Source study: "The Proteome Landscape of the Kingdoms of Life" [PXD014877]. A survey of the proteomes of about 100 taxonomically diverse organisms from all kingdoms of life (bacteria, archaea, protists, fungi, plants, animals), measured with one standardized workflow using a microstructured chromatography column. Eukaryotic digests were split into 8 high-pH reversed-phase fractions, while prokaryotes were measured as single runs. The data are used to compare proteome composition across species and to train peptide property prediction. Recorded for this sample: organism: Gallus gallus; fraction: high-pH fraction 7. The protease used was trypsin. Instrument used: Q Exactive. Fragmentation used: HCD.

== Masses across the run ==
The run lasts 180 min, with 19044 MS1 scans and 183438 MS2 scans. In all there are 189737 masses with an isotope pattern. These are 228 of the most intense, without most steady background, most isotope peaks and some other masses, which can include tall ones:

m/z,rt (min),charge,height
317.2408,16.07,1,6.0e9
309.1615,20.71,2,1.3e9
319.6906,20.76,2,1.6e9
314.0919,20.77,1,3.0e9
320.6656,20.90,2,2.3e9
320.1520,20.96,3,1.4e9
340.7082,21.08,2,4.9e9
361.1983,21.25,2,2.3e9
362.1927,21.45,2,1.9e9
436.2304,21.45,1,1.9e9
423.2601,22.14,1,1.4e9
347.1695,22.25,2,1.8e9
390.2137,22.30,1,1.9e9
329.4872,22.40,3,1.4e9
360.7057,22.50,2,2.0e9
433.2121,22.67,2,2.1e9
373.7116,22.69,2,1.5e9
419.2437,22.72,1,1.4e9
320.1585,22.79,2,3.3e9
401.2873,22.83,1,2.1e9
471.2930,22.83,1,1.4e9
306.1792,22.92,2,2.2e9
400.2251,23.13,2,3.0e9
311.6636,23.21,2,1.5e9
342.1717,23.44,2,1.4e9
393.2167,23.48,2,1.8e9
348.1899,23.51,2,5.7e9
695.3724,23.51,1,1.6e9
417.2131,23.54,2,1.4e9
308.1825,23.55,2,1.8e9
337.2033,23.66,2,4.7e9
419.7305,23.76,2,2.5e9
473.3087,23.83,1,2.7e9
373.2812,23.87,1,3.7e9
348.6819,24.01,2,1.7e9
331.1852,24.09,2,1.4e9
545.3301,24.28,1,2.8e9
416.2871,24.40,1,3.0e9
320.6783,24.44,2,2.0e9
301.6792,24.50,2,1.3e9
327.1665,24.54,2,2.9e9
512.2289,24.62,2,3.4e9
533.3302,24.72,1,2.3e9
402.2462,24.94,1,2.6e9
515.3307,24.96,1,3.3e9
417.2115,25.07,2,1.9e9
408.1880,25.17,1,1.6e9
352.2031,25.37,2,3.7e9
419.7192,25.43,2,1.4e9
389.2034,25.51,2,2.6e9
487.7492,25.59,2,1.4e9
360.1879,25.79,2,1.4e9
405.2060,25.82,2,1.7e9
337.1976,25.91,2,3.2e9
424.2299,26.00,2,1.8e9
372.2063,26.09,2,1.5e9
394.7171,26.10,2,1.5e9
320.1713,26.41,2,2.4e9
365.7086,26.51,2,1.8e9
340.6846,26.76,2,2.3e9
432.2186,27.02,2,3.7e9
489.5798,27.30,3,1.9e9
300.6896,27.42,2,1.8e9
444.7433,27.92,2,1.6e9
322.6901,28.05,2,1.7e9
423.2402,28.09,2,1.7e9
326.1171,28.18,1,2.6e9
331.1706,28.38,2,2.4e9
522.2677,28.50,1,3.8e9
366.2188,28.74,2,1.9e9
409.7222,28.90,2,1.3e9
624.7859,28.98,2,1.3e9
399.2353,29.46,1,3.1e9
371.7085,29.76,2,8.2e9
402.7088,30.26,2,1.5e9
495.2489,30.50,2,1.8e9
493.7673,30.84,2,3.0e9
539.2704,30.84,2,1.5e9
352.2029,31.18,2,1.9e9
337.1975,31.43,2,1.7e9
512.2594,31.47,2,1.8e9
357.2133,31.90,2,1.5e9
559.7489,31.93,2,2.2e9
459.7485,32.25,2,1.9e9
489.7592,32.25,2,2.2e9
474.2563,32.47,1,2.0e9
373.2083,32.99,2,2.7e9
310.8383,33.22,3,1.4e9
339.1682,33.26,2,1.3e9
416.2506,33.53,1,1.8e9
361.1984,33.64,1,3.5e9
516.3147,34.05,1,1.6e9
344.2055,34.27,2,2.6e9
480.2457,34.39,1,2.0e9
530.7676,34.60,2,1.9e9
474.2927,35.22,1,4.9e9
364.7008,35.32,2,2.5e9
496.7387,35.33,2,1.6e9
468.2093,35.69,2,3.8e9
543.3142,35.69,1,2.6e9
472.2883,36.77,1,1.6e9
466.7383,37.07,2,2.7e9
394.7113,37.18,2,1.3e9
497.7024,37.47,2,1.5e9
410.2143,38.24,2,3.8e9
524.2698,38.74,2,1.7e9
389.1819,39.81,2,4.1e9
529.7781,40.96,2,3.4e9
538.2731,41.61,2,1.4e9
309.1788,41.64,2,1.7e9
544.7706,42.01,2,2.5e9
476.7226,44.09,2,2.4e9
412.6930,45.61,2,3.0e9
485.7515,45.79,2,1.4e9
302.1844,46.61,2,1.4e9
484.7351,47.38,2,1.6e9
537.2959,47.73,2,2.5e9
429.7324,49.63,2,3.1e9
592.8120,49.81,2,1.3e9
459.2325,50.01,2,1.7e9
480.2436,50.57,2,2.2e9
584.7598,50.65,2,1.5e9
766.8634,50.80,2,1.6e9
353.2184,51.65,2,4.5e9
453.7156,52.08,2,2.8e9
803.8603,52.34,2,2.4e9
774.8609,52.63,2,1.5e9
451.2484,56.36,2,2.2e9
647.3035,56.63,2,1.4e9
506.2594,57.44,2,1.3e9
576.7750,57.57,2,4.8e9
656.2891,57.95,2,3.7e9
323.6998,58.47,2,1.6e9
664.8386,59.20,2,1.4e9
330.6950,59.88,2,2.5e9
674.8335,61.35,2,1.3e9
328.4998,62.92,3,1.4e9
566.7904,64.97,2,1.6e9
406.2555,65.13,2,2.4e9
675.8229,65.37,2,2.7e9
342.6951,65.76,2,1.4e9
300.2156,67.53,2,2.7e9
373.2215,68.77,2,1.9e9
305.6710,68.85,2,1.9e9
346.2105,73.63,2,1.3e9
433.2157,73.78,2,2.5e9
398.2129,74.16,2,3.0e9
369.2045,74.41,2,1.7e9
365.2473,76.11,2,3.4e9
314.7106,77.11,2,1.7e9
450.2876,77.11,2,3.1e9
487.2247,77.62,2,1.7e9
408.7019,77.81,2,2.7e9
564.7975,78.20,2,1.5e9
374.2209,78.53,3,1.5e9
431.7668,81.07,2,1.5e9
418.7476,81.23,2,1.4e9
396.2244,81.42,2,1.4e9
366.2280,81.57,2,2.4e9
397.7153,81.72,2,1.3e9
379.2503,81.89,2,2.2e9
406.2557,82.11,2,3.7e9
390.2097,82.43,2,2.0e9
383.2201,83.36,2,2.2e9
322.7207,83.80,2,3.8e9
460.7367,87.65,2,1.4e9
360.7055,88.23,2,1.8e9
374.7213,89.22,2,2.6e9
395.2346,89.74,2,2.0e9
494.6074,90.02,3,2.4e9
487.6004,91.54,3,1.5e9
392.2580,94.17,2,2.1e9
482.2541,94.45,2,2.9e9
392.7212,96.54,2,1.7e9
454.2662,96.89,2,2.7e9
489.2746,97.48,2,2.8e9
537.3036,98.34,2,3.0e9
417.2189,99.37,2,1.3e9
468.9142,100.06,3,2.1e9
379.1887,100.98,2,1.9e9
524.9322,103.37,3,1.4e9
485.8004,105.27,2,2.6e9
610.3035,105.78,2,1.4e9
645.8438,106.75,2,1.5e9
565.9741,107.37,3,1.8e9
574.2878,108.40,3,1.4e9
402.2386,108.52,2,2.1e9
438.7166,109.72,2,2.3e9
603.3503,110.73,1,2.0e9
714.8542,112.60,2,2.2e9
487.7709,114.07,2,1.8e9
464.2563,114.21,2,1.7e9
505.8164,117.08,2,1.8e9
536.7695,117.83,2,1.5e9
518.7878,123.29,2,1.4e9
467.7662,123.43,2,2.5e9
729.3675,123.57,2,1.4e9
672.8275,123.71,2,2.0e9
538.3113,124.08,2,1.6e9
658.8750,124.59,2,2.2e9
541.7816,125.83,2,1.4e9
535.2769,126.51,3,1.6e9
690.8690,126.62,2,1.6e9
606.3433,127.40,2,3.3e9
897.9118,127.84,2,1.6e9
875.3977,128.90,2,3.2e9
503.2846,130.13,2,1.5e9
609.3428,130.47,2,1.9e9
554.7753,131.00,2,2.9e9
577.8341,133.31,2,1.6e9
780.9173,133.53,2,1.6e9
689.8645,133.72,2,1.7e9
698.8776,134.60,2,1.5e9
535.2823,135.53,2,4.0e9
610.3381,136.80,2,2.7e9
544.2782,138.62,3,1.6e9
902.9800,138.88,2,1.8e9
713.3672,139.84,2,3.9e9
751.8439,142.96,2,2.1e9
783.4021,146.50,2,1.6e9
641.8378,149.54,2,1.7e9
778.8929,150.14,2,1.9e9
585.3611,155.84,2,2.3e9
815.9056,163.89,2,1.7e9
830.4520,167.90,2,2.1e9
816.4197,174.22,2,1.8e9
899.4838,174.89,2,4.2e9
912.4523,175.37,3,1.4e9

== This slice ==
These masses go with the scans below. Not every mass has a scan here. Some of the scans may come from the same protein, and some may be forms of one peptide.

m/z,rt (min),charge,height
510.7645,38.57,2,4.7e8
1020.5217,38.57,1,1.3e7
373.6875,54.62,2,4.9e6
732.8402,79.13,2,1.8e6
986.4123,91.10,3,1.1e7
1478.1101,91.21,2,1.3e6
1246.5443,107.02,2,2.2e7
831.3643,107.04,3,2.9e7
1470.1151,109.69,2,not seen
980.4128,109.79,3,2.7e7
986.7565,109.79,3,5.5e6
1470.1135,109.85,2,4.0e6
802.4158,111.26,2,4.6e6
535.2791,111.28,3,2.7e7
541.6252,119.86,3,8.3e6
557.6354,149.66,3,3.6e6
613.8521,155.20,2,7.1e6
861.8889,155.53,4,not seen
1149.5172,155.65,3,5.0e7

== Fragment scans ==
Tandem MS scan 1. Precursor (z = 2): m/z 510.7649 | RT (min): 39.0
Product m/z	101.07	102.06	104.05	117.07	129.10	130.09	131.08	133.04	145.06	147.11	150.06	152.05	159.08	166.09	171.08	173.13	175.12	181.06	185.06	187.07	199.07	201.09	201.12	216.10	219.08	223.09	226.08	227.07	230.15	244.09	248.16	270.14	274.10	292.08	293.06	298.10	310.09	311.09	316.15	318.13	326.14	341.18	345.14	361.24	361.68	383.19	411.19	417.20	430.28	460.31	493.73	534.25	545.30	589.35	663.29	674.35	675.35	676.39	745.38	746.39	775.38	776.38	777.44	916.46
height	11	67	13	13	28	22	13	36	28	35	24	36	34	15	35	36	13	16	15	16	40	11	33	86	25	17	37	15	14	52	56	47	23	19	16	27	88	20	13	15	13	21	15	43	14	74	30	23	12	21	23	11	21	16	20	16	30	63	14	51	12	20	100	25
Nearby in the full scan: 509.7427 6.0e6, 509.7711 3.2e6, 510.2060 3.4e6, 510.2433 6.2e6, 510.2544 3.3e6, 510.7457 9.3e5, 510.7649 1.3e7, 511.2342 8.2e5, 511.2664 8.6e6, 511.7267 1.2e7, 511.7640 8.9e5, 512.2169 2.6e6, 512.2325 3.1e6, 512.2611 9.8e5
Labelled peaks: 147.11 = y1, 248.16 = y2, 361.24 = y3, 460.31 = y4, 589.35 = y5, 676.39 = y6, 777.44 = y7, 244.09 = b2, 345.14 = b3, 129.10 = y1-H2O, 130.09 = y1-NH3, 230.15 = y2-H2O, 226.08 = b2-H2O, 227.07 = b2-NH3, 216.10 = a2, 316.15 = internal SEV, 318.13 = internal ETS, 417.20 = internal TSEV, 102.06 = imm E
Leading candidate: NETSEVITK
Assignment confidence: confident
Alternative assignments: nothing close
Source protein: Thioredoxin related transmembrane protein 4 (TMX4, A0A8V0Z5Y9)

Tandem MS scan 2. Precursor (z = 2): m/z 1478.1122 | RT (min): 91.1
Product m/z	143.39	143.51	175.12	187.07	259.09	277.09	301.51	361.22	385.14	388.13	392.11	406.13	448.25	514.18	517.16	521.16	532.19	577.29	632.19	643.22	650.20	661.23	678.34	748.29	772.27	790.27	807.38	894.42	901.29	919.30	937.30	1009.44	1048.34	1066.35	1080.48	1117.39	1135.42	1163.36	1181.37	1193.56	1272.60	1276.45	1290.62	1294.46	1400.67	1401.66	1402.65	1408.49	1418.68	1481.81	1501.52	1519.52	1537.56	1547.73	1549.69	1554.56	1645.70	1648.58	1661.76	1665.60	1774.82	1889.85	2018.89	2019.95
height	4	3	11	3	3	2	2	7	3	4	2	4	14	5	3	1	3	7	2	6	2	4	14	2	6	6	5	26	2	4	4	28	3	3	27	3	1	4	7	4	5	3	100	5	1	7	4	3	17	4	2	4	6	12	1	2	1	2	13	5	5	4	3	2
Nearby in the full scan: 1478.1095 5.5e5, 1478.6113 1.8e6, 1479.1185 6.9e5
Labelled peaks: 175.12 = y1, 361.22 = y3, 448.25 = y4, 577.29 = y5, 678.34 = y6, 807.38 = y7, 894.42 = y8, 1009.44 = y9, 1080.48 = y10, 1193.56 = y11, 1290.62 = y12, 1418.68 = y13, 1547.73 = y14, 1661.76 = y15, 1774.82 = y16, 1889.85 = y17, 2018.89 = y18, 532.19 = b5, 661.23 = b6, 790.27 = b7, 937.30 = b8, 1066.35 = b9, 1181.37 = b10, 1294.46 = b11, 1408.49 = b12, 1537.56 = b13, 1665.60 = b14, 1272.60 = y12-H2O, 1400.67 = y13-H2O, 1401.66 = y13-NH3, 385.14 = b4-H2O, 514.18 = b5-H2O, 643.22 = b6-H2O, 772.27 = b7-H2O, 919.30 = b8-H2O, 1048.34 = b9-H2O, 1163.36 = b10-H2O, 1276.45 = b11-H2O, 1519.52 = b13-H2O, 1648.58 = b14-NH3, 187.07 = internal GE, 259.09 = internal EE, 277.09 = internal EM(ox), 392.11 = internal M(ox)ED, 406.13 = internal EEM(ox), 521.16 = internal EM(ox)ED
Leading candidate: ESGEEEEM(ox)EDLNEQPLADSETESSVR
Assignment confidence: confident
Alternative assignments: nothing close
Source protein: Thioredoxin related transmembrane protein 4 (TMX4, A0A8V0Z5Y9)

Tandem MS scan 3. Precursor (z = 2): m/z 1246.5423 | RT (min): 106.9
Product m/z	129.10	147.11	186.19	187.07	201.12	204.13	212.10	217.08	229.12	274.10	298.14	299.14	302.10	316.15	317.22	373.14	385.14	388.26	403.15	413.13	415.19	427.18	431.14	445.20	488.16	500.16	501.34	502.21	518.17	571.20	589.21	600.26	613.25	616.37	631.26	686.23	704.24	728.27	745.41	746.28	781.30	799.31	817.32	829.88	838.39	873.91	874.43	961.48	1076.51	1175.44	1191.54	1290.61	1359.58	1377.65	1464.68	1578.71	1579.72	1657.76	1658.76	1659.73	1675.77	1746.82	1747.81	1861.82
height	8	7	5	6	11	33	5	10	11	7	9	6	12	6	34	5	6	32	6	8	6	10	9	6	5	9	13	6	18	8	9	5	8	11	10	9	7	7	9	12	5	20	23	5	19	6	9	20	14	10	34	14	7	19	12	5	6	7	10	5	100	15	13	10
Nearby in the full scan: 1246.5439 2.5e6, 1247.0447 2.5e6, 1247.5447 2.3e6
Labelled peaks: 147.11 = y1, 204.13 = y2, 317.22 = y3, 388.26 = y4, 501.34 = y5, 616.37 = y6, 745.41 = y7, 961.48 = y9, 1076.51 = y10, 1191.54 = y11, 1290.61 = y12, 1377.65 = y13, 1464.68 = y14, 1578.71 = y15, 1675.77 = y16, 838.39 = y16 2+, 1746.82 = y17, 873.91 = y17 2+, 1861.82 = y18, 229.12 = b2, 316.15 = b3, 445.20 = b4, 502.21 = b5, 631.26 = b6, 746.28 = b7, 817.32 = b8, 129.10 = y1-H2O, 1657.76 = y16-H2O, 1658.76 = y16-NH3, 829.88 = y16-NH3 2+, 298.14 = b3-H2O, 427.18 = b4-H2O, 613.25 = b6-H2O, 728.27 = b7-H2O, 799.31 = b8-H2O, 201.12 = a2, 187.07 = internal EG, 212.10 = internal PN, 217.08 = internal SE, 274.10 = internal SEG, 299.14 = internal PNS, 302.10 = internal GED, 373.14 = internal GEDA, 403.15 = internal SEGE, 431.14 = internal EGED, 600.26 = internal PNSSVD, 1579.72 = y15 isotope
Leading candidate: DLSEGEDAPNSSVDDSEEDLALGK
Assignment confidence: confident
Alternative assignments: nothing close
Source protein: Thioredoxin related transmembrane protein 4 (TMX4, A0A8V0Z5Y9)

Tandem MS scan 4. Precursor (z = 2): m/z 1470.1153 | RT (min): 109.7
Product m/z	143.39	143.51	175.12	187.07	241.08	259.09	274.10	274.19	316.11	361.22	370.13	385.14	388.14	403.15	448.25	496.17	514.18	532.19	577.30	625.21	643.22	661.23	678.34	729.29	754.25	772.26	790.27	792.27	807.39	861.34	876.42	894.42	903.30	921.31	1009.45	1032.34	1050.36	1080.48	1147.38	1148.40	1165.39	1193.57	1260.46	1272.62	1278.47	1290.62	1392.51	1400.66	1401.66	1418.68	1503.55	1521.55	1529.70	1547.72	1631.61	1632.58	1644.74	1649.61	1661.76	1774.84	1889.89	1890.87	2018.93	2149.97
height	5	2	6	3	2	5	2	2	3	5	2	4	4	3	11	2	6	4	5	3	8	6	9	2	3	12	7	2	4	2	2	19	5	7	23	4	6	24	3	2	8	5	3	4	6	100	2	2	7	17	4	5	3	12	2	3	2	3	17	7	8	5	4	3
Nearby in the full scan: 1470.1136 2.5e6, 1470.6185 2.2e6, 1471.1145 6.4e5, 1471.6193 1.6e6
Relative to scan 2, this peptide measures about 15.99 Da lighter. Recurring here: that scan's y9, y10, y11, y12, y13, y14, y15 and y16. Shifted by that mass: scan 2's b8 to 921.31, b9 to 1050.36, b10 to 1165.39, b11 to 1278.47, b12 to 1392.51.
Labelled peaks: 175.12 = y1, 274.19 = y2, 361.22 = y3, 448.25 = y4, 577.30 = y5, 678.34 = y6, 807.39 = y7, 894.42 = y8, 1009.45 = y9, 1080.48 = y10, 1193.57 = y11, 1290.62 = y12, 1418.68 = y13, 1547.72 = y14, 1661.76 = y15, 1774.84 = y16, 1889.89 = y17, 2018.93 = y18, 2149.97 = y19, 274.10 = b3, 403.15 = b4, 532.19 = b5, 661.23 = b6, 790.27 = b7, 921.31 = b8, 1050.36 = b9, 1165.39 = b10, 1278.47 = b11, 1392.51 = b12, 1521.55 = b13, 1649.61 = b14, 876.42 = y8-H2O, 1272.62 = y12-H2O, 1400.66 = y13-H2O, 1401.66 = y13-NH3, 1529.70 = y14-H2O, 1644.74 = y15-NH3, 385.14 = b4-H2O, 514.18 = b5-H2O, 643.22 = b6-H2O, 772.26 = b7-H2O, 903.30 = b8-H2O, 1032.34 = b9-H2O, 1147.38 = b10-H2O, 1260.46 = b11-H2O, 1503.55 = b13-H2O, 1631.61 = b14-H2O, 1632.58 = b14-NH3, 187.07 = internal GE, 241.08 = internal EE-H2O, 259.09 = internal EE, 316.11 = internal GEE, 370.13 = internal EEE-H2O, 388.14 = internal EEE
Leading candidate: ESGEEEEMEDLNEQPLADSETESSVR
Assignment confidence: confident
Alternative assignments: nothing close
Source protein: Thioredoxin related transmembrane protein 4 (TMX4, A0A8V0Z5Y9)

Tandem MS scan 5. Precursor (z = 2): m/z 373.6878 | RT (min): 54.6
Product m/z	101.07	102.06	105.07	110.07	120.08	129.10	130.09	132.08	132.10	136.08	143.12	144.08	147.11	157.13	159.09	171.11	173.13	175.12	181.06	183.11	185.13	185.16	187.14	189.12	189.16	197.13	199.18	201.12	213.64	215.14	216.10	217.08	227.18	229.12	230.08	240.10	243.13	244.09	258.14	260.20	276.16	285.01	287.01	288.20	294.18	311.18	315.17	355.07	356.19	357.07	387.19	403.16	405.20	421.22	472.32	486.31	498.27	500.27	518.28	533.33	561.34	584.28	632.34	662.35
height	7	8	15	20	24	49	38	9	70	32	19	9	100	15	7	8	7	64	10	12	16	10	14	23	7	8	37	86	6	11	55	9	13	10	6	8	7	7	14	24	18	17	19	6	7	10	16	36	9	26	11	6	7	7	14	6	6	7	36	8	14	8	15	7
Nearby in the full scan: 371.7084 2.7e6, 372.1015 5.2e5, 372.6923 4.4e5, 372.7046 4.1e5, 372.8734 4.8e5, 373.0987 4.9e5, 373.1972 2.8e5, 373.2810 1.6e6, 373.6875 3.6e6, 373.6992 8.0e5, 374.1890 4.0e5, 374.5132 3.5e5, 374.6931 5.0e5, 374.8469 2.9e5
Labelled peaks: 132.10 = y1, 189.12 = y2, 216.10 = b2, 315.17 = b3, 171.11 = y2-H2O, 101.07 = imm Q
Leading candidate: SQVADGGL
Assignment confidence: doubtful
Alternative assignments: nothing close
Source protein: Thioredoxin related transmembrane protein 4 (TMX4, A0A8V0Z5Y9), if the peptide is right

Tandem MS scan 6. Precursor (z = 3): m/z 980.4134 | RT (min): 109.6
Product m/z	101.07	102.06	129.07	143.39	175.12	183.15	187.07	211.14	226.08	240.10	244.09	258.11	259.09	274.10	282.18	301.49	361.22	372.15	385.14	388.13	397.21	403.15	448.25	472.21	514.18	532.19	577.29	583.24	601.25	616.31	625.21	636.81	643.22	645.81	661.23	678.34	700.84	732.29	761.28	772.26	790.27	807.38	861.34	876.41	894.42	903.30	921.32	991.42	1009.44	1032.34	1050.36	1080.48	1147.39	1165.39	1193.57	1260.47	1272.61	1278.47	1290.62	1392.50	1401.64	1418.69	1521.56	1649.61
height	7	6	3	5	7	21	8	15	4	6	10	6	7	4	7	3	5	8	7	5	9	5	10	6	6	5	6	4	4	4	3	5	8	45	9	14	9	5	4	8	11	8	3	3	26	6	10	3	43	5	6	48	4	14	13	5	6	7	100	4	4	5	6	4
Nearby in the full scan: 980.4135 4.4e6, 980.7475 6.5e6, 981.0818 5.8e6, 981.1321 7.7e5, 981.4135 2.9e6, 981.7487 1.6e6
Same neutral mass as scan 4, in a different charge state and at about the same time. The peaks in common include that scan's y6, y7, y8, y9, y10, y11, y12 and y13.
Labelled peaks: 175.12 = y1, 361.22 = y3, 448.25 = y4, 577.29 = y5, 678.34 = y6, 807.38 = y7, 894.42 = y8, 1009.44 = y9, 1080.48 = y10, 1193.57 = y11, 1290.62 = y12, 645.81 = y12 2+, 1418.69 = y13, 274.10 = b3, 403.15 = b4, 532.19 = b5, 661.23 = b6, 790.27 = b7, 921.32 = b8, 1050.36 = b9, 1165.39 = b10, 1278.47 = b11, 1392.50 = b12, 1521.56 = b13, 1649.61 = b14, 876.41 = y8-H2O, 991.42 = y9-H2O, 1272.61 = y12-H2O, 636.81 = y12-H2O 2+, 1401.64 = y13-NH3, 700.84 = y13-H2O 2+, 385.14 = b4-H2O, 514.18 = b5-H2O, 643.22 = b6-H2O, 772.26 = b7-H2O, 903.30 = b8-H2O, 1032.34 = b9-H2O, 1147.39 = b10-H2O, 1260.47 = b11-H2O, 102.06 = a1, 183.15 = internal PL-CO, 187.07 = internal GE, 211.14 = internal PL, 226.08 = internal NE-H2O, 240.10 = internal EQ-H2O, 244.09 = internal NE, 258.11 = internal EQ, 259.09 = internal EE, 282.18 = internal PLA, 372.15 = internal NEQ, 388.13 = internal EEE, 397.21 = internal PLAD, 472.21 = internal EDLN, 101.07 = imm Q
Leading candidate: ESGEEEEMEDLNEQPLADSETESSVR
Assignment confidence: confident
Alternative assignments: nothing close
Source protein: Thioredoxin related transmembrane protein 4 (TMX4, A0A8V0Z5Y9)

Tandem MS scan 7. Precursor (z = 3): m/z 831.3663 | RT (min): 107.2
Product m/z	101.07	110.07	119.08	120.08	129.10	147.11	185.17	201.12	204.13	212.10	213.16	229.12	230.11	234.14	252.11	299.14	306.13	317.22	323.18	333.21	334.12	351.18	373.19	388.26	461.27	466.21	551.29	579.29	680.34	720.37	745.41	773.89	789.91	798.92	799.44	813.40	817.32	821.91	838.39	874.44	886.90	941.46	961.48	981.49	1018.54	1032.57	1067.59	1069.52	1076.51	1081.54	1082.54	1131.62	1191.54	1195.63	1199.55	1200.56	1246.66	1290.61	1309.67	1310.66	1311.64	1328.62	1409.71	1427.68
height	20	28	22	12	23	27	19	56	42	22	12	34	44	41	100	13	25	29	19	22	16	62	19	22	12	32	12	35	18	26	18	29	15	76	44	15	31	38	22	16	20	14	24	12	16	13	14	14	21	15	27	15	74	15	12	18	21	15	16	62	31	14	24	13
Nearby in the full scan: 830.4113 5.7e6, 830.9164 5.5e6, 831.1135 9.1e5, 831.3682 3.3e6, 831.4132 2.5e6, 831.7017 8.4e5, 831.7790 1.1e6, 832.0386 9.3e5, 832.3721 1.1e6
The same neutral mass as scan 3, in a different charge state and at about the same time. The peaks in common include scan 3's y3, y4, y7, y9, y10, y11, y12 and y16 2+.
Labelled peaks: 147.11 = y1, 204.13 = y2, 317.22 = y3, 388.26 = y4, 745.41 = y7, 961.48 = y9, 1076.51 = y10, 1191.54 = y11, 1290.61 = y12, 838.39 = y16 2+, 229.12 = b2, 817.32 = b8, 129.10 = y1-H2O, 201.12 = a2, 299.14 = internal PNS
Leading candidate: DLSEGEDAPNSSVDDSEEDLALGK
Assignment confidence: confident
Alternative assignments: nothing close
Source protein: Thioredoxin related transmembrane protein 4 (TMX4, A0A8V0Z5Y9)
Probable second peptide in the scan: GGHVDLTM(ox)LGAMQVSK (2+), giving 234.14 = y2, 252.11 = b3, 333.21 = y3, 351.18 = b4, 461.27 = y4, 466.21 = b5, 579.29 = b6, 680.34 = b7, 720.37 = y7, 1081.54 = y10, 1199.55 = b12

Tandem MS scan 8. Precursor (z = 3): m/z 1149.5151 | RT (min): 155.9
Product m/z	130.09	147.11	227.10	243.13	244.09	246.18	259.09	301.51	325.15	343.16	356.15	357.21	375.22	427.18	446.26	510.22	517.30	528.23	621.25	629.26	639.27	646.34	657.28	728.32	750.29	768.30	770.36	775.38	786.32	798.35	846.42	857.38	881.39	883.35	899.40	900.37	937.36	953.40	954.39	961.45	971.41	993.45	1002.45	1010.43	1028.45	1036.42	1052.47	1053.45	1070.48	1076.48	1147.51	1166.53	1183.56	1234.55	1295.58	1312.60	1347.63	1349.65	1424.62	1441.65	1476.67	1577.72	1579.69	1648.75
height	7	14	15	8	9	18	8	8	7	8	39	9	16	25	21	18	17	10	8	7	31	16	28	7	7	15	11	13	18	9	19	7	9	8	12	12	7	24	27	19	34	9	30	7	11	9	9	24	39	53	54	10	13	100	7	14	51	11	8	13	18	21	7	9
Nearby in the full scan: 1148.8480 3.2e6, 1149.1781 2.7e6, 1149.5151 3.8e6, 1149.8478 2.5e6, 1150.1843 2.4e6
Labelled peaks: 147.11 = y1, 246.18 = y2, 375.22 = y3, 446.26 = y4, 517.30 = y5, 646.34 = y6, 775.38 = y7, 846.42 = y8, 961.45 = y9, 1076.48 = y10, 1147.51 = y11, 1234.55 = y12, 1347.63 = y13, 1476.67 = y14, 1577.72 = y15, 1648.75 = y16, 1002.45 = y19 2+, 244.09 = b2, 343.16 = b3, 786.32 = b7, 900.37 = b8, 971.41 = b9, 1070.48 = b10, 1183.56 = b11, 1312.60 = b12, 1441.65 = b13, 130.09 = y1-NH3, 357.21 = y3-H2O, 993.45 = y19-H2O 2+, 325.15 = b3-H2O, 883.35 = b8-NH3, 953.40 = b9-H2O, 954.39 = b9-NH3, 1052.47 = b10-H2O, 1053.45 = b10-NH3, 1166.53 = b11-NH3, 1295.58 = b12-NH3, 1424.62 = b13-NH3, 227.10 = internal EP, 243.13 = internal LE, 259.09 = internal EE, 356.15 = internal EEP, 427.18 = internal PEEA, 528.23 = internal PEEAT, 657.28 = internal PEEATE
Leading candidate: ENVENAENAVLEEPEEATELSADDAEEAAEVK with an M+2 precursor
Assignment confidence: confident
Alternative assignments: nothing close
Source protein: Thioredoxin related transmembrane protein 4 (TMX4, A0A8V0Z5Y9)

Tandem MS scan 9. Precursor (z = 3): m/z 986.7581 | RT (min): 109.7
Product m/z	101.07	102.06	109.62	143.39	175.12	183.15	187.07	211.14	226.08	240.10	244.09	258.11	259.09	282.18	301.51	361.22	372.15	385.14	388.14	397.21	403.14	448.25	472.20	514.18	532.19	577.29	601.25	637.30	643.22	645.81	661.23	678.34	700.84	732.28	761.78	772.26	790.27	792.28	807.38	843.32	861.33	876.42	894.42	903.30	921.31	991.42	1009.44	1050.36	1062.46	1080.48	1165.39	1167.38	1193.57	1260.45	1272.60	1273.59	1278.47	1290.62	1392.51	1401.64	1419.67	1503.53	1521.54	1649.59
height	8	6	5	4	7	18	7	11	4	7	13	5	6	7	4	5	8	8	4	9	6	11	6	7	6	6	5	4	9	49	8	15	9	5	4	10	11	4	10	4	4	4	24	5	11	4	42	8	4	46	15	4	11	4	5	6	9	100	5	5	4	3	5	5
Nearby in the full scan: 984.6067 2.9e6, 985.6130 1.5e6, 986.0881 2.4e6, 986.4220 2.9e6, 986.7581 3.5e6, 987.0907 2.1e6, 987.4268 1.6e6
Labelled peaks: 175.12 = y1, 361.22 = y3, 448.25 = y4, 577.29 = y5, 678.34 = y6, 807.38 = y7, 894.42 = y8, 1009.44 = y9, 1080.48 = y10, 1193.57 = y11, 1290.62 = y12, 645.81 = y12 2+, 403.14 = b4, 532.19 = b5, 661.23 = b6, 790.27 = b7, 1272.60 = y12-H2O, 1273.59 = y12-NH3, 637.30 = y12-NH3 2+, 700.84 = y13-H2O 2+, 385.14 = b4-H2O, 514.18 = b5-H2O, 643.22 = b6-H2O, 772.26 = b7-H2O, 102.06 = a1, 183.15 = internal PL-CO, 187.07 = internal GE, 211.14 = internal PL, 226.08 = internal NE-H2O, 240.10 = internal EQ-H2O, 244.09 = internal NE, 258.11 = internal EQ, 259.09 = internal EE, 282.18 = internal PLA, 372.15 = internal NEQ, 388.14 = internal EEE, 397.21 = internal PLAD, 472.20 = internal EDLN, 101.07 = imm Q
Leading candidate: ESGEEEEM(ox)EDLNEQPLADSETESSVR with an M+3 precursor
Assignment confidence: leaning
Alternative assignments: ESGEEEEM(ox)EDLN(deam)EQPLADSETESSVR with an M+2 precursor (doubtful); ESGEEEEM(ox)EDLNEQ(deam)PLADSETESSVR with an M+2 precursor (doubtful)
The 1 Da shift has two readings: isotope or deamidation.
Source protein: Thioredoxin related transmembrane protein 4 (TMX4, A0A8V0Z5Y9)

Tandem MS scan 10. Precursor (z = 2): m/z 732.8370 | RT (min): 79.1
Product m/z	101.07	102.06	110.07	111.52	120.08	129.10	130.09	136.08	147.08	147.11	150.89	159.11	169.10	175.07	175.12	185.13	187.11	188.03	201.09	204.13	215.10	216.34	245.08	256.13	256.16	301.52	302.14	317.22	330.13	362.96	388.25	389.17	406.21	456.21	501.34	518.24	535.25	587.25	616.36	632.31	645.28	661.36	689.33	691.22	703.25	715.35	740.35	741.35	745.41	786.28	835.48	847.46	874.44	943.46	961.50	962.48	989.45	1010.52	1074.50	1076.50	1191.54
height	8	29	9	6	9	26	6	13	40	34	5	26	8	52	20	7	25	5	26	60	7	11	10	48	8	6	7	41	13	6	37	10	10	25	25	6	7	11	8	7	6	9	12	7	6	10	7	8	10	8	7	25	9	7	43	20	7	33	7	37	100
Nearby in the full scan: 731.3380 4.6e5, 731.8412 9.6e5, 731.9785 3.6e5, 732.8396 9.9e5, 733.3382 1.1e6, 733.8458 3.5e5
Against scan 3, this peptide measures about 1027.41 Da lighter. Recurring here: that scan's y3, y4, y5, y6, y7, y9, y10 and y11.
Labelled peaks: 147.11 = y1, 204.13 = y2, 317.22 = y3, 388.25 = y4, 501.34 = y5, 616.36 = y6, 745.41 = y7, 874.44 = y8, 961.50 = y9, 1076.50 = y10, 1191.54 = y11, 689.33 = y13 2+, 175.07 = b2, 389.17 = b4, 129.10 = y1-H2O, 130.09 = y1-NH3, 187.11 = y2-NH3, 943.46 = y9-H2O, 256.13 = b3-H2O, 147.08 = a2, 185.13 = internal LA, 215.10 = internal VD, 245.08 = internal ED, 302.14 = internal SVD, 330.13 = internal VDD, 102.06 = imm E
Leading candidate: SSVDDSEEDLALGK
Assignment confidence: confident
Alternative assignments: nothing close
Source protein: Thioredoxin related transmembrane protein 4 (TMX4, A0A8V0Z5Y9)

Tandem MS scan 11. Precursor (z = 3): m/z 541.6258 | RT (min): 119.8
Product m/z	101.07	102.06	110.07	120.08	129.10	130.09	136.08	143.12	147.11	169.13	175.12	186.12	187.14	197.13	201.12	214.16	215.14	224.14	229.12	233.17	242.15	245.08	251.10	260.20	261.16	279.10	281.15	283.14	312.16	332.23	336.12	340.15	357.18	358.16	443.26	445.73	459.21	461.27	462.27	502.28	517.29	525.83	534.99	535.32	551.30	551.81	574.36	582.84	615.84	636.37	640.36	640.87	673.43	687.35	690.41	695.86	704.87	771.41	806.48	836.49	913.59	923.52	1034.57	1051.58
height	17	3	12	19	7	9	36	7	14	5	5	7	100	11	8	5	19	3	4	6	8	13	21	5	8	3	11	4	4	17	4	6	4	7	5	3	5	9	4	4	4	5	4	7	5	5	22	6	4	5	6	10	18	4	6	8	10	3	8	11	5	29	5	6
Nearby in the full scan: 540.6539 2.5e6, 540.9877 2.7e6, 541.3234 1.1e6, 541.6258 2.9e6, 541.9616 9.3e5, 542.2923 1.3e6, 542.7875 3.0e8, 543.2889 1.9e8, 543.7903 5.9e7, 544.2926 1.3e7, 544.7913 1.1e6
Labelled peaks: 147.11 = y1, 332.23 = y2, 461.27 = y3, 574.36 = y4, 673.43 = y5, 836.49 = y6, 923.52 = y7, 1051.58 = y8, 582.84 = y9 2+, 640.36 = y10 2+, 704.87 = y11 2+, 215.14 = b2, 459.21 = b4, 129.10 = y1-H2O, 130.09 = y1-NH3, 443.26 = y3-H2O, 517.29 = y8-H2O 2+, 695.86 = y11-H2O 2+, 197.13 = b2-H2O, 187.14 = a2, 201.12 = internal DL-CO, 214.16 = internal LQ-CO, 229.12 = internal DL, 242.15 = internal LQ, 245.08 = internal ED, 251.10 = internal SY, 340.15 = internal LED-H2O, 357.18 = internal DLQ, 358.16 = internal LED, 101.07 = imm Q, 102.06 = imm E, 136.08 = imm Y
Leading candidate: TLEDLQSYVLEK(cam)K
Assignment confidence: fairly confident
Alternative assignments: nothing close
Source protein: Thioredoxin related transmembrane protein 4 (TMX4, A0A8V0Z5Y9)

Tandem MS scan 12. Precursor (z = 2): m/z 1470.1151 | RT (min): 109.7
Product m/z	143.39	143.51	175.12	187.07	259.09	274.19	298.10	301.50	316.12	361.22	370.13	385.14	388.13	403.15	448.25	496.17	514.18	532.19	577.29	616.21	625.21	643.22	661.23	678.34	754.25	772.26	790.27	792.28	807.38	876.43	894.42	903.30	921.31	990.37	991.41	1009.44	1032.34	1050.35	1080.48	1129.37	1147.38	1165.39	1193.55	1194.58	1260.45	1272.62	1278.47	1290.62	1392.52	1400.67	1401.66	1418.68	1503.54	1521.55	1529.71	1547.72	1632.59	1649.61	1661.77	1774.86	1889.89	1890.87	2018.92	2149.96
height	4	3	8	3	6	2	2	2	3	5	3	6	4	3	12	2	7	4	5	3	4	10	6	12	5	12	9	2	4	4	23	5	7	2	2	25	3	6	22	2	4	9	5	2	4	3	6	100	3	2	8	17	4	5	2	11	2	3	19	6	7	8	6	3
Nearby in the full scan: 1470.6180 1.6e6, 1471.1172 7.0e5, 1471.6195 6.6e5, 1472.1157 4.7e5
Same precursor as scan 4 and at about the same time. The peaks in common include that scan's y12, y13, y14, y15, y16, y17, y18 and y19.
Labelled peaks: 175.12 = y1, 274.19 = y2, 361.22 = y3, 448.25 = y4, 577.29 = y5, 678.34 = y6, 807.38 = y7, 894.42 = y8, 1009.44 = y9, 1080.48 = y10, 1290.62 = y12, 1418.68 = y13, 1547.72 = y14, 1661.77 = y15, 1774.86 = y16, 1889.89 = y17, 2018.92 = y18, 2149.96 = y19, 403.15 = b4, 532.19 = b5, 661.23 = b6, 790.27 = b7, 921.31 = b8, 1050.35 = b9, 1165.39 = b10, 1278.47 = b11, 1392.52 = b12, 1521.55 = b13, 1649.61 = b14, 1272.62 = y12-H2O, 1400.67 = y13-H2O, 1401.66 = y13-NH3, 1529.71 = y14-H2O, 385.14 = b4-H2O, 514.18 = b5-H2O, 643.22 = b6-H2O, 772.26 = b7-H2O, 903.30 = b8-H2O, 1032.34 = b9-H2O, 1147.38 = b10-H2O, 1260.45 = b11-H2O, 1503.54 = b13-H2O, 1632.59 = b14-NH3, 187.07 = internal GE, 259.09 = internal EE, 298.10 = internal GEE-H2O, 316.12 = internal GEE, 370.13 = internal EEE-H2O, 388.13 = internal EEE
Leading candidate: ESGEEEEMEDLNEQPLADSETESSVR
Assignment confidence: confident
Alternative assignments: nothing close
Source protein: Thioredoxin related transmembrane protein 4 (TMX4, A0A8V0Z5Y9)

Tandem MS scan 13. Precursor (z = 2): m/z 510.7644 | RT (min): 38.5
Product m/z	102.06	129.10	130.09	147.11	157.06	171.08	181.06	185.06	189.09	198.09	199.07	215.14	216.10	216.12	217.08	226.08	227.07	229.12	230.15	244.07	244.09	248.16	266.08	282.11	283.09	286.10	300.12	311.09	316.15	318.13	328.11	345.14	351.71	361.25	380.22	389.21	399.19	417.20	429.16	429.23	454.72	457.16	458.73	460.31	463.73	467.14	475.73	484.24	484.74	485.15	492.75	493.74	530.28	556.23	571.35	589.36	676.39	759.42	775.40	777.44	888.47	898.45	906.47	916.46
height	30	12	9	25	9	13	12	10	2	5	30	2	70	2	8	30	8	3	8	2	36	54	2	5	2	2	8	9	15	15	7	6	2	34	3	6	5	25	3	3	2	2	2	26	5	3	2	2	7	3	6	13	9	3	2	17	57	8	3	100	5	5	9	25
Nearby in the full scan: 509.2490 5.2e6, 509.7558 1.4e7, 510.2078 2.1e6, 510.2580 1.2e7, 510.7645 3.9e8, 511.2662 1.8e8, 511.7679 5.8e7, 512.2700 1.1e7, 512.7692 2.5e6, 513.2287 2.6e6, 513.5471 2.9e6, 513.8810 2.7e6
Same precursor as scan 1. The peaks in common include scan 1's b3, y1, y2, y3, y4, y5, y6 and y7.
Labelled peaks: 147.11 = y1, 248.16 = y2, 361.25 = y3, 460.31 = y4, 589.36 = y5, 676.39 = y6, 777.44 = y7, 906.47 = y8, 244.09 = b2, 345.14 = b3, 129.10 = y1-H2O, 130.09 = y1-NH3, 230.15 = y2-H2O, 571.35 = y5-H2O, 759.42 = y7-H2O, 380.22 = y7-H2O 2+, 888.47 = y8-H2O, 226.08 = b2-H2O, 227.07 = b2-NH3, 328.11 = b3-NH3, 216.10 = a2, 171.08 = internal TS-H2O, 189.09 = internal TS, 199.07 = internal SE-H2O, 215.14 = internal IT, 217.08 = internal SE, 229.12 = internal EV, 300.12 = internal ETS-H2O, 316.15 = internal SEV, 318.13 = internal ETS, 417.20 = internal TSEV, 102.06 = imm E
Leading candidate: NETSEVITK
Assignment confidence: confident
Alternative assignments: nothing close
Source protein: Thioredoxin related transmembrane protein 4 (TMX4, A0A8V0Z5Y9)

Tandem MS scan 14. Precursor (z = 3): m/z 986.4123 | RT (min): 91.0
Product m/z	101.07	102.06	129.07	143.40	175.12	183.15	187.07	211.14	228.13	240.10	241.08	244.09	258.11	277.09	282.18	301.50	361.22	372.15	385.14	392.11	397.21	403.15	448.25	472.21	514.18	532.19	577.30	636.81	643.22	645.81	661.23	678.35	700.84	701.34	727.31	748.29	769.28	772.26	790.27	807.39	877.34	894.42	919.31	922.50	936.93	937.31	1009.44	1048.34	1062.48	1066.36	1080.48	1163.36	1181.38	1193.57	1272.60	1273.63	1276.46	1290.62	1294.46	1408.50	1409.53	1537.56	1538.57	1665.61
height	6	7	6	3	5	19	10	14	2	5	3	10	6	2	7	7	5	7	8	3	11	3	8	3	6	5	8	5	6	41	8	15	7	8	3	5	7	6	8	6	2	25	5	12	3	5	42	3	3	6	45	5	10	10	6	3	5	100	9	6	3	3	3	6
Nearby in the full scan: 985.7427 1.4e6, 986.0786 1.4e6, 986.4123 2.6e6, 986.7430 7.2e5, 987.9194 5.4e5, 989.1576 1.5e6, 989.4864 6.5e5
Labelled peaks: 175.12 = y1, 361.22 = y3, 448.25 = y4, 577.30 = y5, 678.35 = y6, 807.39 = y7, 894.42 = y8, 1009.44 = y9, 1080.48 = y10, 1193.57 = y11, 1290.62 = y12, 645.81 = y12 2+, 403.15 = b4, 532.19 = b5, 661.23 = b6, 790.27 = b7, 937.31 = b8, 1066.36 = b9, 1181.38 = b10, 1294.46 = b11, 1408.50 = b12, 1537.56 = b13, 1665.61 = b14, 1062.48 = y10-H2O, 1272.60 = y12-H2O, 636.81 = y12-H2O 2+, 700.84 = y13-H2O 2+, 936.93 = y17-NH3 2+, 385.14 = b4-H2O, 514.18 = b5-H2O, 643.22 = b6-H2O, 772.26 = b7-H2O, 919.31 = b8-H2O, 1048.34 = b9-H2O, 1163.36 = b10-H2O, 1276.46 = b11-H2O, 102.06 = a1, 183.15 = internal PL-CO, 187.07 = internal GE, 211.14 = internal PL, 228.13 = internal LN, 240.10 = internal EQ-H2O, 244.09 = internal NE, 258.11 = internal EQ, 277.09 = internal EM(ox), 282.18 = internal PLA, 372.15 = internal NEQ, 392.11 = internal M(ox)ED, 397.21 = internal PLAD, 472.21 = internal EDLN, 101.07 = imm Q, 701.34 = y13-H2O 2+ isotope, 1538.57 = b13 isotope
Leading candidate: ESGEEEEM(ox)EDLNEQPLADSETESSVR with an M+2 precursor
Assignment confidence: confident
Alternative assignments: nothing close
Source protein: Thioredoxin related transmembrane protein 4 (TMX4, A0A8V0Z5Y9)

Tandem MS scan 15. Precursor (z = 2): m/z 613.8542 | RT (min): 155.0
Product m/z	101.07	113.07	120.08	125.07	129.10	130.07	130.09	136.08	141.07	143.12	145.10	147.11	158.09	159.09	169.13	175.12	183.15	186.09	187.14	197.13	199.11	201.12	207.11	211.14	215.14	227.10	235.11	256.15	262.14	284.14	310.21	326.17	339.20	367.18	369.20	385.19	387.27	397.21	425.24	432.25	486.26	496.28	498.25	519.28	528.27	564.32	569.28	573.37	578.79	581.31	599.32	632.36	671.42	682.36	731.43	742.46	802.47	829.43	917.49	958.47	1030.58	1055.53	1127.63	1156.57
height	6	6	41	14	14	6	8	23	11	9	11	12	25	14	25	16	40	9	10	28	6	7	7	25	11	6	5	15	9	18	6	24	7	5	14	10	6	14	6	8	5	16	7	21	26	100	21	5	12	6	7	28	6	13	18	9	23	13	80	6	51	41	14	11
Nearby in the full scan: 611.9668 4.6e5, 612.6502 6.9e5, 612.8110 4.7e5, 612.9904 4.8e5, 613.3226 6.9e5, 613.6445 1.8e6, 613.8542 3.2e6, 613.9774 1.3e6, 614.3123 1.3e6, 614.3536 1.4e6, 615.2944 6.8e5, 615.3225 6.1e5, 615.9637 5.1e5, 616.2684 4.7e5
Labelled peaks: 147.11 = y1, 262.14 = y2, 432.25 = y4, 519.28 = y5, 632.36 = y6, 731.43 = y7, 802.47 = y8, 917.49 = y9, 1030.58 = y10, 1127.63 = y11, 564.32 = y11 2+, 197.13 = b2, 310.21 = b3, 425.24 = b4, 496.28 = b5, 129.10 = y1-H2O, 130.09 = y1-NH3, 169.13 = a2, 183.15 = internal PL-CO, 201.12 = internal LS, 211.14 = internal PL, 326.17 = internal PLD, 397.21 = internal PLDA
Leading candidate: VPLDAVLSGLDK
Assignment confidence: confident
Alternative assignments: nothing close
Source protein: Methyltransferase like 25B (RRNAD1, H9KYV4)

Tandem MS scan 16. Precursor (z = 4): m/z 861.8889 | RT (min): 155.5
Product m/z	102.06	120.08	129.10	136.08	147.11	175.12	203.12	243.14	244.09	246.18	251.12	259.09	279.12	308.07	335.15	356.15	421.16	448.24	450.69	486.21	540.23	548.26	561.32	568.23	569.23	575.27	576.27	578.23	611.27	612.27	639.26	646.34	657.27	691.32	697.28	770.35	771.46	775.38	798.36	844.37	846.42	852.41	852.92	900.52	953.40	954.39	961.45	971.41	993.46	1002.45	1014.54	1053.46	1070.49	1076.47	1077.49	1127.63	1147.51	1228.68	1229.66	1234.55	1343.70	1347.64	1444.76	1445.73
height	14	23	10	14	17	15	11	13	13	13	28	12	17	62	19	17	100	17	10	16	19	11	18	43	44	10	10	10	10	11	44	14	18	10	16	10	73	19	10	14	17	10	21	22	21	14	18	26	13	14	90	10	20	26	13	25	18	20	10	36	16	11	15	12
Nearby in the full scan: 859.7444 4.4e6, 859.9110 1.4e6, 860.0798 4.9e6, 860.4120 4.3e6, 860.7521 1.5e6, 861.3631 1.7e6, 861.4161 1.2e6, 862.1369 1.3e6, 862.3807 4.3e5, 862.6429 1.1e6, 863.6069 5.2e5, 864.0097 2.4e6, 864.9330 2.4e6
Labelled peaks: 147.11 = y1, 246.18 = y2, 646.34 = y6, 775.38 = y7, 846.42 = y8, 961.45 = y9, 1076.47 = y10, 1147.51 = y11, 1234.55 = y12, 1347.64 = y13, 1002.45 = y19 2+, 244.09 = b2, 657.27 = b6, 971.41 = b9, 1070.49 = b10, 129.10 = y1-H2O, 993.46 = y19-H2O 2+, 568.23 = b5-H2O, 569.23 = b5-NH3, 639.26 = b6-H2O, 953.40 = b9-H2O, 954.39 = b9-NH3, 1053.46 = b10-NH3, 102.06 = a1, 356.15 = internal EEP
Leading candidate: ENVENAENAVLEEPEEATELSADDAEEAAEVK
Assignment confidence: fairly confident
Alternative assignments: nothing close
Source protein: Thioredoxin related transmembrane protein 4 (TMX4, A0A8V0Z5Y9)

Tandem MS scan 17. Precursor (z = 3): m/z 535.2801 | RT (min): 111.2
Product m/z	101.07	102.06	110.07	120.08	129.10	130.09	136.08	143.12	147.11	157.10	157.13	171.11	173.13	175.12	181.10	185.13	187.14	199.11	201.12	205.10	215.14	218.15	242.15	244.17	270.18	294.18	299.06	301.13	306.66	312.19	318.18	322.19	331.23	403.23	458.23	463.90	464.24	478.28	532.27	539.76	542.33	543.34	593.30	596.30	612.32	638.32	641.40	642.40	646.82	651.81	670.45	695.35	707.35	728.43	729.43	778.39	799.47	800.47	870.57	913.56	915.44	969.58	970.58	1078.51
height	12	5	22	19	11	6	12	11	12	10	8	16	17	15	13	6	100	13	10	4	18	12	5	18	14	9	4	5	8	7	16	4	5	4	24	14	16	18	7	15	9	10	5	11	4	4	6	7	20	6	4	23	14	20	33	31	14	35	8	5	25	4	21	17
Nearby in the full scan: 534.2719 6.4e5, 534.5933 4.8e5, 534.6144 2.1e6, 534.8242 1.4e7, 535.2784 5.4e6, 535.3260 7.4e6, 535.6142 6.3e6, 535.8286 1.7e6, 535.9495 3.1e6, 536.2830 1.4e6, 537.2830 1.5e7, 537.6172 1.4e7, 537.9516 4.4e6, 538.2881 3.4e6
Labelled peaks: 175.12 = y1, 322.19 = y2, 478.28 = y4, 593.30 = y5, 707.35 = y6, 778.39 = y7, 915.44 = y8, 458.23 = y8 2+, 1078.51 = y9, 539.76 = y9 2+, 596.30 = y10 2+, 646.82 = y11 2+, 695.35 = y12 2+, 463.90 = y12 3+, 215.14 = b2, 312.19 = b3, 638.32 = y11-NH3 2+, 294.18 = b3-H2O, 187.14 = a2, 129.10 = internal GV-CO, 157.10 = internal GV, 171.11 = internal PT-CO, 181.10 = internal PT-H2O, 199.11 = internal PT, 301.13 = internal YH, 612.32 = internal PTIYH, 110.07 = imm H, 120.08 = imm F, 136.08 = imm Y, 464.24 = y12 3+ isotope
Leading candidate: TLPTIYHANDGVFR
Assignment confidence: confident
Alternative assignments: nothing close
Source protein: Thioredoxin related transmembrane protein 4 (TMX4, A0A8V0Z5Y9)

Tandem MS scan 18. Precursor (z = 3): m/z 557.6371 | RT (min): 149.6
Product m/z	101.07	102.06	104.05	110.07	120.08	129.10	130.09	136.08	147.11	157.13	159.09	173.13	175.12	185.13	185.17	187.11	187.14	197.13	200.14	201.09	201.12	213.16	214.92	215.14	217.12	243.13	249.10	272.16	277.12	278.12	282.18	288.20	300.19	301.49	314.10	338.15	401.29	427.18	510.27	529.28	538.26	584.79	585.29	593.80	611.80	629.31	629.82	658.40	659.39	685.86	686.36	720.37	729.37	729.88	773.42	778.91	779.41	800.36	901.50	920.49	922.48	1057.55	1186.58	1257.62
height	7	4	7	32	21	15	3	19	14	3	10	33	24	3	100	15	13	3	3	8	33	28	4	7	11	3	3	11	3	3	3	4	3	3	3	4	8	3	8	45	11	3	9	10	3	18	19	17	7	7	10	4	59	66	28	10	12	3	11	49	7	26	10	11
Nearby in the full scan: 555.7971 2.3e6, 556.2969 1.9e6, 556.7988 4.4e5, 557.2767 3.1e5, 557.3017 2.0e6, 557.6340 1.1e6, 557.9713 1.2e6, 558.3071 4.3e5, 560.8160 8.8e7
Labelled peaks: 175.12 = y1, 288.20 = y2, 401.29 = y3, 658.40 = y5, 773.42 = y6, 920.49 = y7, 1057.55 = y8, 529.28 = y8 2+, 1186.58 = y9, 593.80 = y9 2+, 1257.62 = y10, 629.31 = y10 2+, 685.86 = y11 2+, 729.37 = y12 2+, 778.91 = y13 2+, 213.16 = b2, 300.19 = b3, 584.79 = y9-H2O 2+, 720.37 = y12-H2O 2+, 282.18 = b3-H2O, 185.17 = a2, 157.13 = internal LA-CO, 173.13 = internal SL-CO, 185.13 = internal LA, 187.11 = internal VS, 201.09 = internal AE, 201.12 = internal SL, 215.14 = internal EL-CO, 243.13 = internal EL, 272.16 = internal SLA, 338.15 = internal AEH, 101.07 = imm Q, 102.06 = imm E, 110.07 = imm H, 120.08 = imm F, 585.29 = y9-H2O 2+ isotope, 629.82 = y10 2+ isotope, 686.36 = y11 2+ isotope, 729.88 = y12 2+ isotope, 779.41 = y13 2+ isotope
Leading candidate: LVSLAEHFDQELLR with an M+1 precursor
Assignment confidence: confident
Alternative assignments: nothing close
Source protein: Methyltransferase like 25B (RRNAD1, H9KYV4)

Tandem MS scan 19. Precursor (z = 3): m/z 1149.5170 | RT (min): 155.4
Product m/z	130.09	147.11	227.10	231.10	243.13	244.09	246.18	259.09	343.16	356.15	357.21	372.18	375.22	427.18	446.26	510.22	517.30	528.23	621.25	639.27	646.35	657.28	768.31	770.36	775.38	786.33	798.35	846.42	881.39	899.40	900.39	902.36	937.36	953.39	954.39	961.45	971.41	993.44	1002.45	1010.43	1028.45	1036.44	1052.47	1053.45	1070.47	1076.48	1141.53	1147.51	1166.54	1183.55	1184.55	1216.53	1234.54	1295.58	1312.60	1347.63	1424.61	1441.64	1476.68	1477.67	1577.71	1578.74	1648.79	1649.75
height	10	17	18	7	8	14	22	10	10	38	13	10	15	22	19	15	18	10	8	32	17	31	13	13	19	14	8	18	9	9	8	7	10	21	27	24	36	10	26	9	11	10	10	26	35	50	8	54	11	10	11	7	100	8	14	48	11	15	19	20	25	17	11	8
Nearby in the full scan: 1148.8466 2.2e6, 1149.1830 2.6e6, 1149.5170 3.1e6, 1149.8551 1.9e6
Labelled peaks: 147.11 = y1, 246.18 = y2, 375.22 = y3, 446.26 = y4, 517.30 = y5, 646.35 = y6, 775.38 = y7, 846.42 = y8, 961.45 = y9, 1076.48 = y10, 1147.51 = y11, 1234.54 = y12, 1347.63 = y13, 1476.68 = y14, 1577.71 = y15, 1002.45 = y19 2+, 244.09 = b2, 343.16 = b3, 657.28 = b6, 786.33 = b7, 971.41 = b9, 1070.47 = b10, 1183.55 = b11, 1312.60 = b12, 1441.64 = b13, 130.09 = y1-NH3, 357.21 = y3-H2O, 1216.53 = y12-H2O, 993.44 = y19-H2O 2+, 639.27 = b6-H2O, 768.31 = b7-H2O, 953.39 = b9-H2O, 954.39 = b9-NH3, 1052.47 = b10-H2O, 1053.45 = b10-NH3, 1166.54 = b11-NH3, 1295.58 = b12-NH3, 1424.61 = b13-NH3, 1649.75 = b15-H2O, 227.10 = internal EP, 231.10 = internal TE, 243.13 = internal LE, 259.09 = internal EE, 356.15 = internal EEP, 372.18 = internal LEE, 427.18 = internal PEEA, 528.23 = internal PEEAT, 1184.55 = b11 isotope, 1477.67 = y14 isotope
Leading candidate: ENVENAENAVLEEPEEATELSADDAEEAAEVK with an M+2 precursor
Assignment confidence: confident
Alternative assignments: nothing close
Source protein: Thioredoxin related transmembrane protein 4 (TMX4, A0A8V0Z5Y9)

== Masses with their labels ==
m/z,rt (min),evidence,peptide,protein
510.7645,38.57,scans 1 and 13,NETSEVITK,TMX4
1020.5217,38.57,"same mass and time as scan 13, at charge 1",NETSEVITK,TMX4
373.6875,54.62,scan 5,SQVADGGL (only a guess),"TMX4, if the peptide is right"
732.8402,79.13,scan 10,SSVDDSEEDLALGK,TMX4
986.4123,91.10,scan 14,ESGEEEEM(ox)EDLNEQPLADSETESSVR with an M+2 precursor,TMX4
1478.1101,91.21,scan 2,ESGEEEEM(ox)EDLNEQPLADSETESSVR,TMX4
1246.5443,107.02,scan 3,DLSEGEDAPNSSVDDSEEDLALGK,TMX4
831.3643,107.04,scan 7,DLSEGEDAPNSSVDDSEEDLALGK,TMX4
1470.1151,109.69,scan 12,ESGEEEEMEDLNEQPLADSETESSVR,TMX4
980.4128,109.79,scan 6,ESGEEEEMEDLNEQPLADSETESSVR,TMX4
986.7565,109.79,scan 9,ESGEEEEM(ox)EDLNEQPLADSETESSVR with an M+3 precursor (uncertain),TMX4
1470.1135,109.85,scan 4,ESGEEEEMEDLNEQPLADSETESSVR,TMX4
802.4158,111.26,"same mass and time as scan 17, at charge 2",TLPTIYHANDGVFR,TMX4
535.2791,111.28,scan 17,TLPTIYHANDGVFR,TMX4
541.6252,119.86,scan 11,TLEDLQSYVLEK(cam)K,TMX4
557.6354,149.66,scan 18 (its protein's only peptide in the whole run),LVSLAEHFDQELLR with an M+1 precursor,RRNAD1 (rests on one peptide)
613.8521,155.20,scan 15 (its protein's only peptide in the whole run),VPLDAVLSGLDK,RRNAD1 (rests on one peptide)
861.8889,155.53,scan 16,ENVENAENAVLEEPEEATELSADDAEEAAEVK,TMX4
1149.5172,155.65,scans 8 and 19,ENVENAENAVLEEPEEATELSADDAEEAAEVK with an M+2 precursor,TMX4

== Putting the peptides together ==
- Scans 1, 2, 3, 4, 6, 7, 8, 9, 10, 11, 12, 13, 14, 16, 17 and 19: 7 peptides of Thioredoxin related transmembrane protein 4 (TMX4, A0A8V0Z5Y9). These scans cover residues 106-119, 126-138 and 222-312 of its 323 residues. Scan 5 may belong here too.
- Scans 15 and 18: 2 peptides of Methyltransferase like 25B (RRNAD1, H9KYV4). These scans cover residues 115-128 and 425-436 of its 457 residues.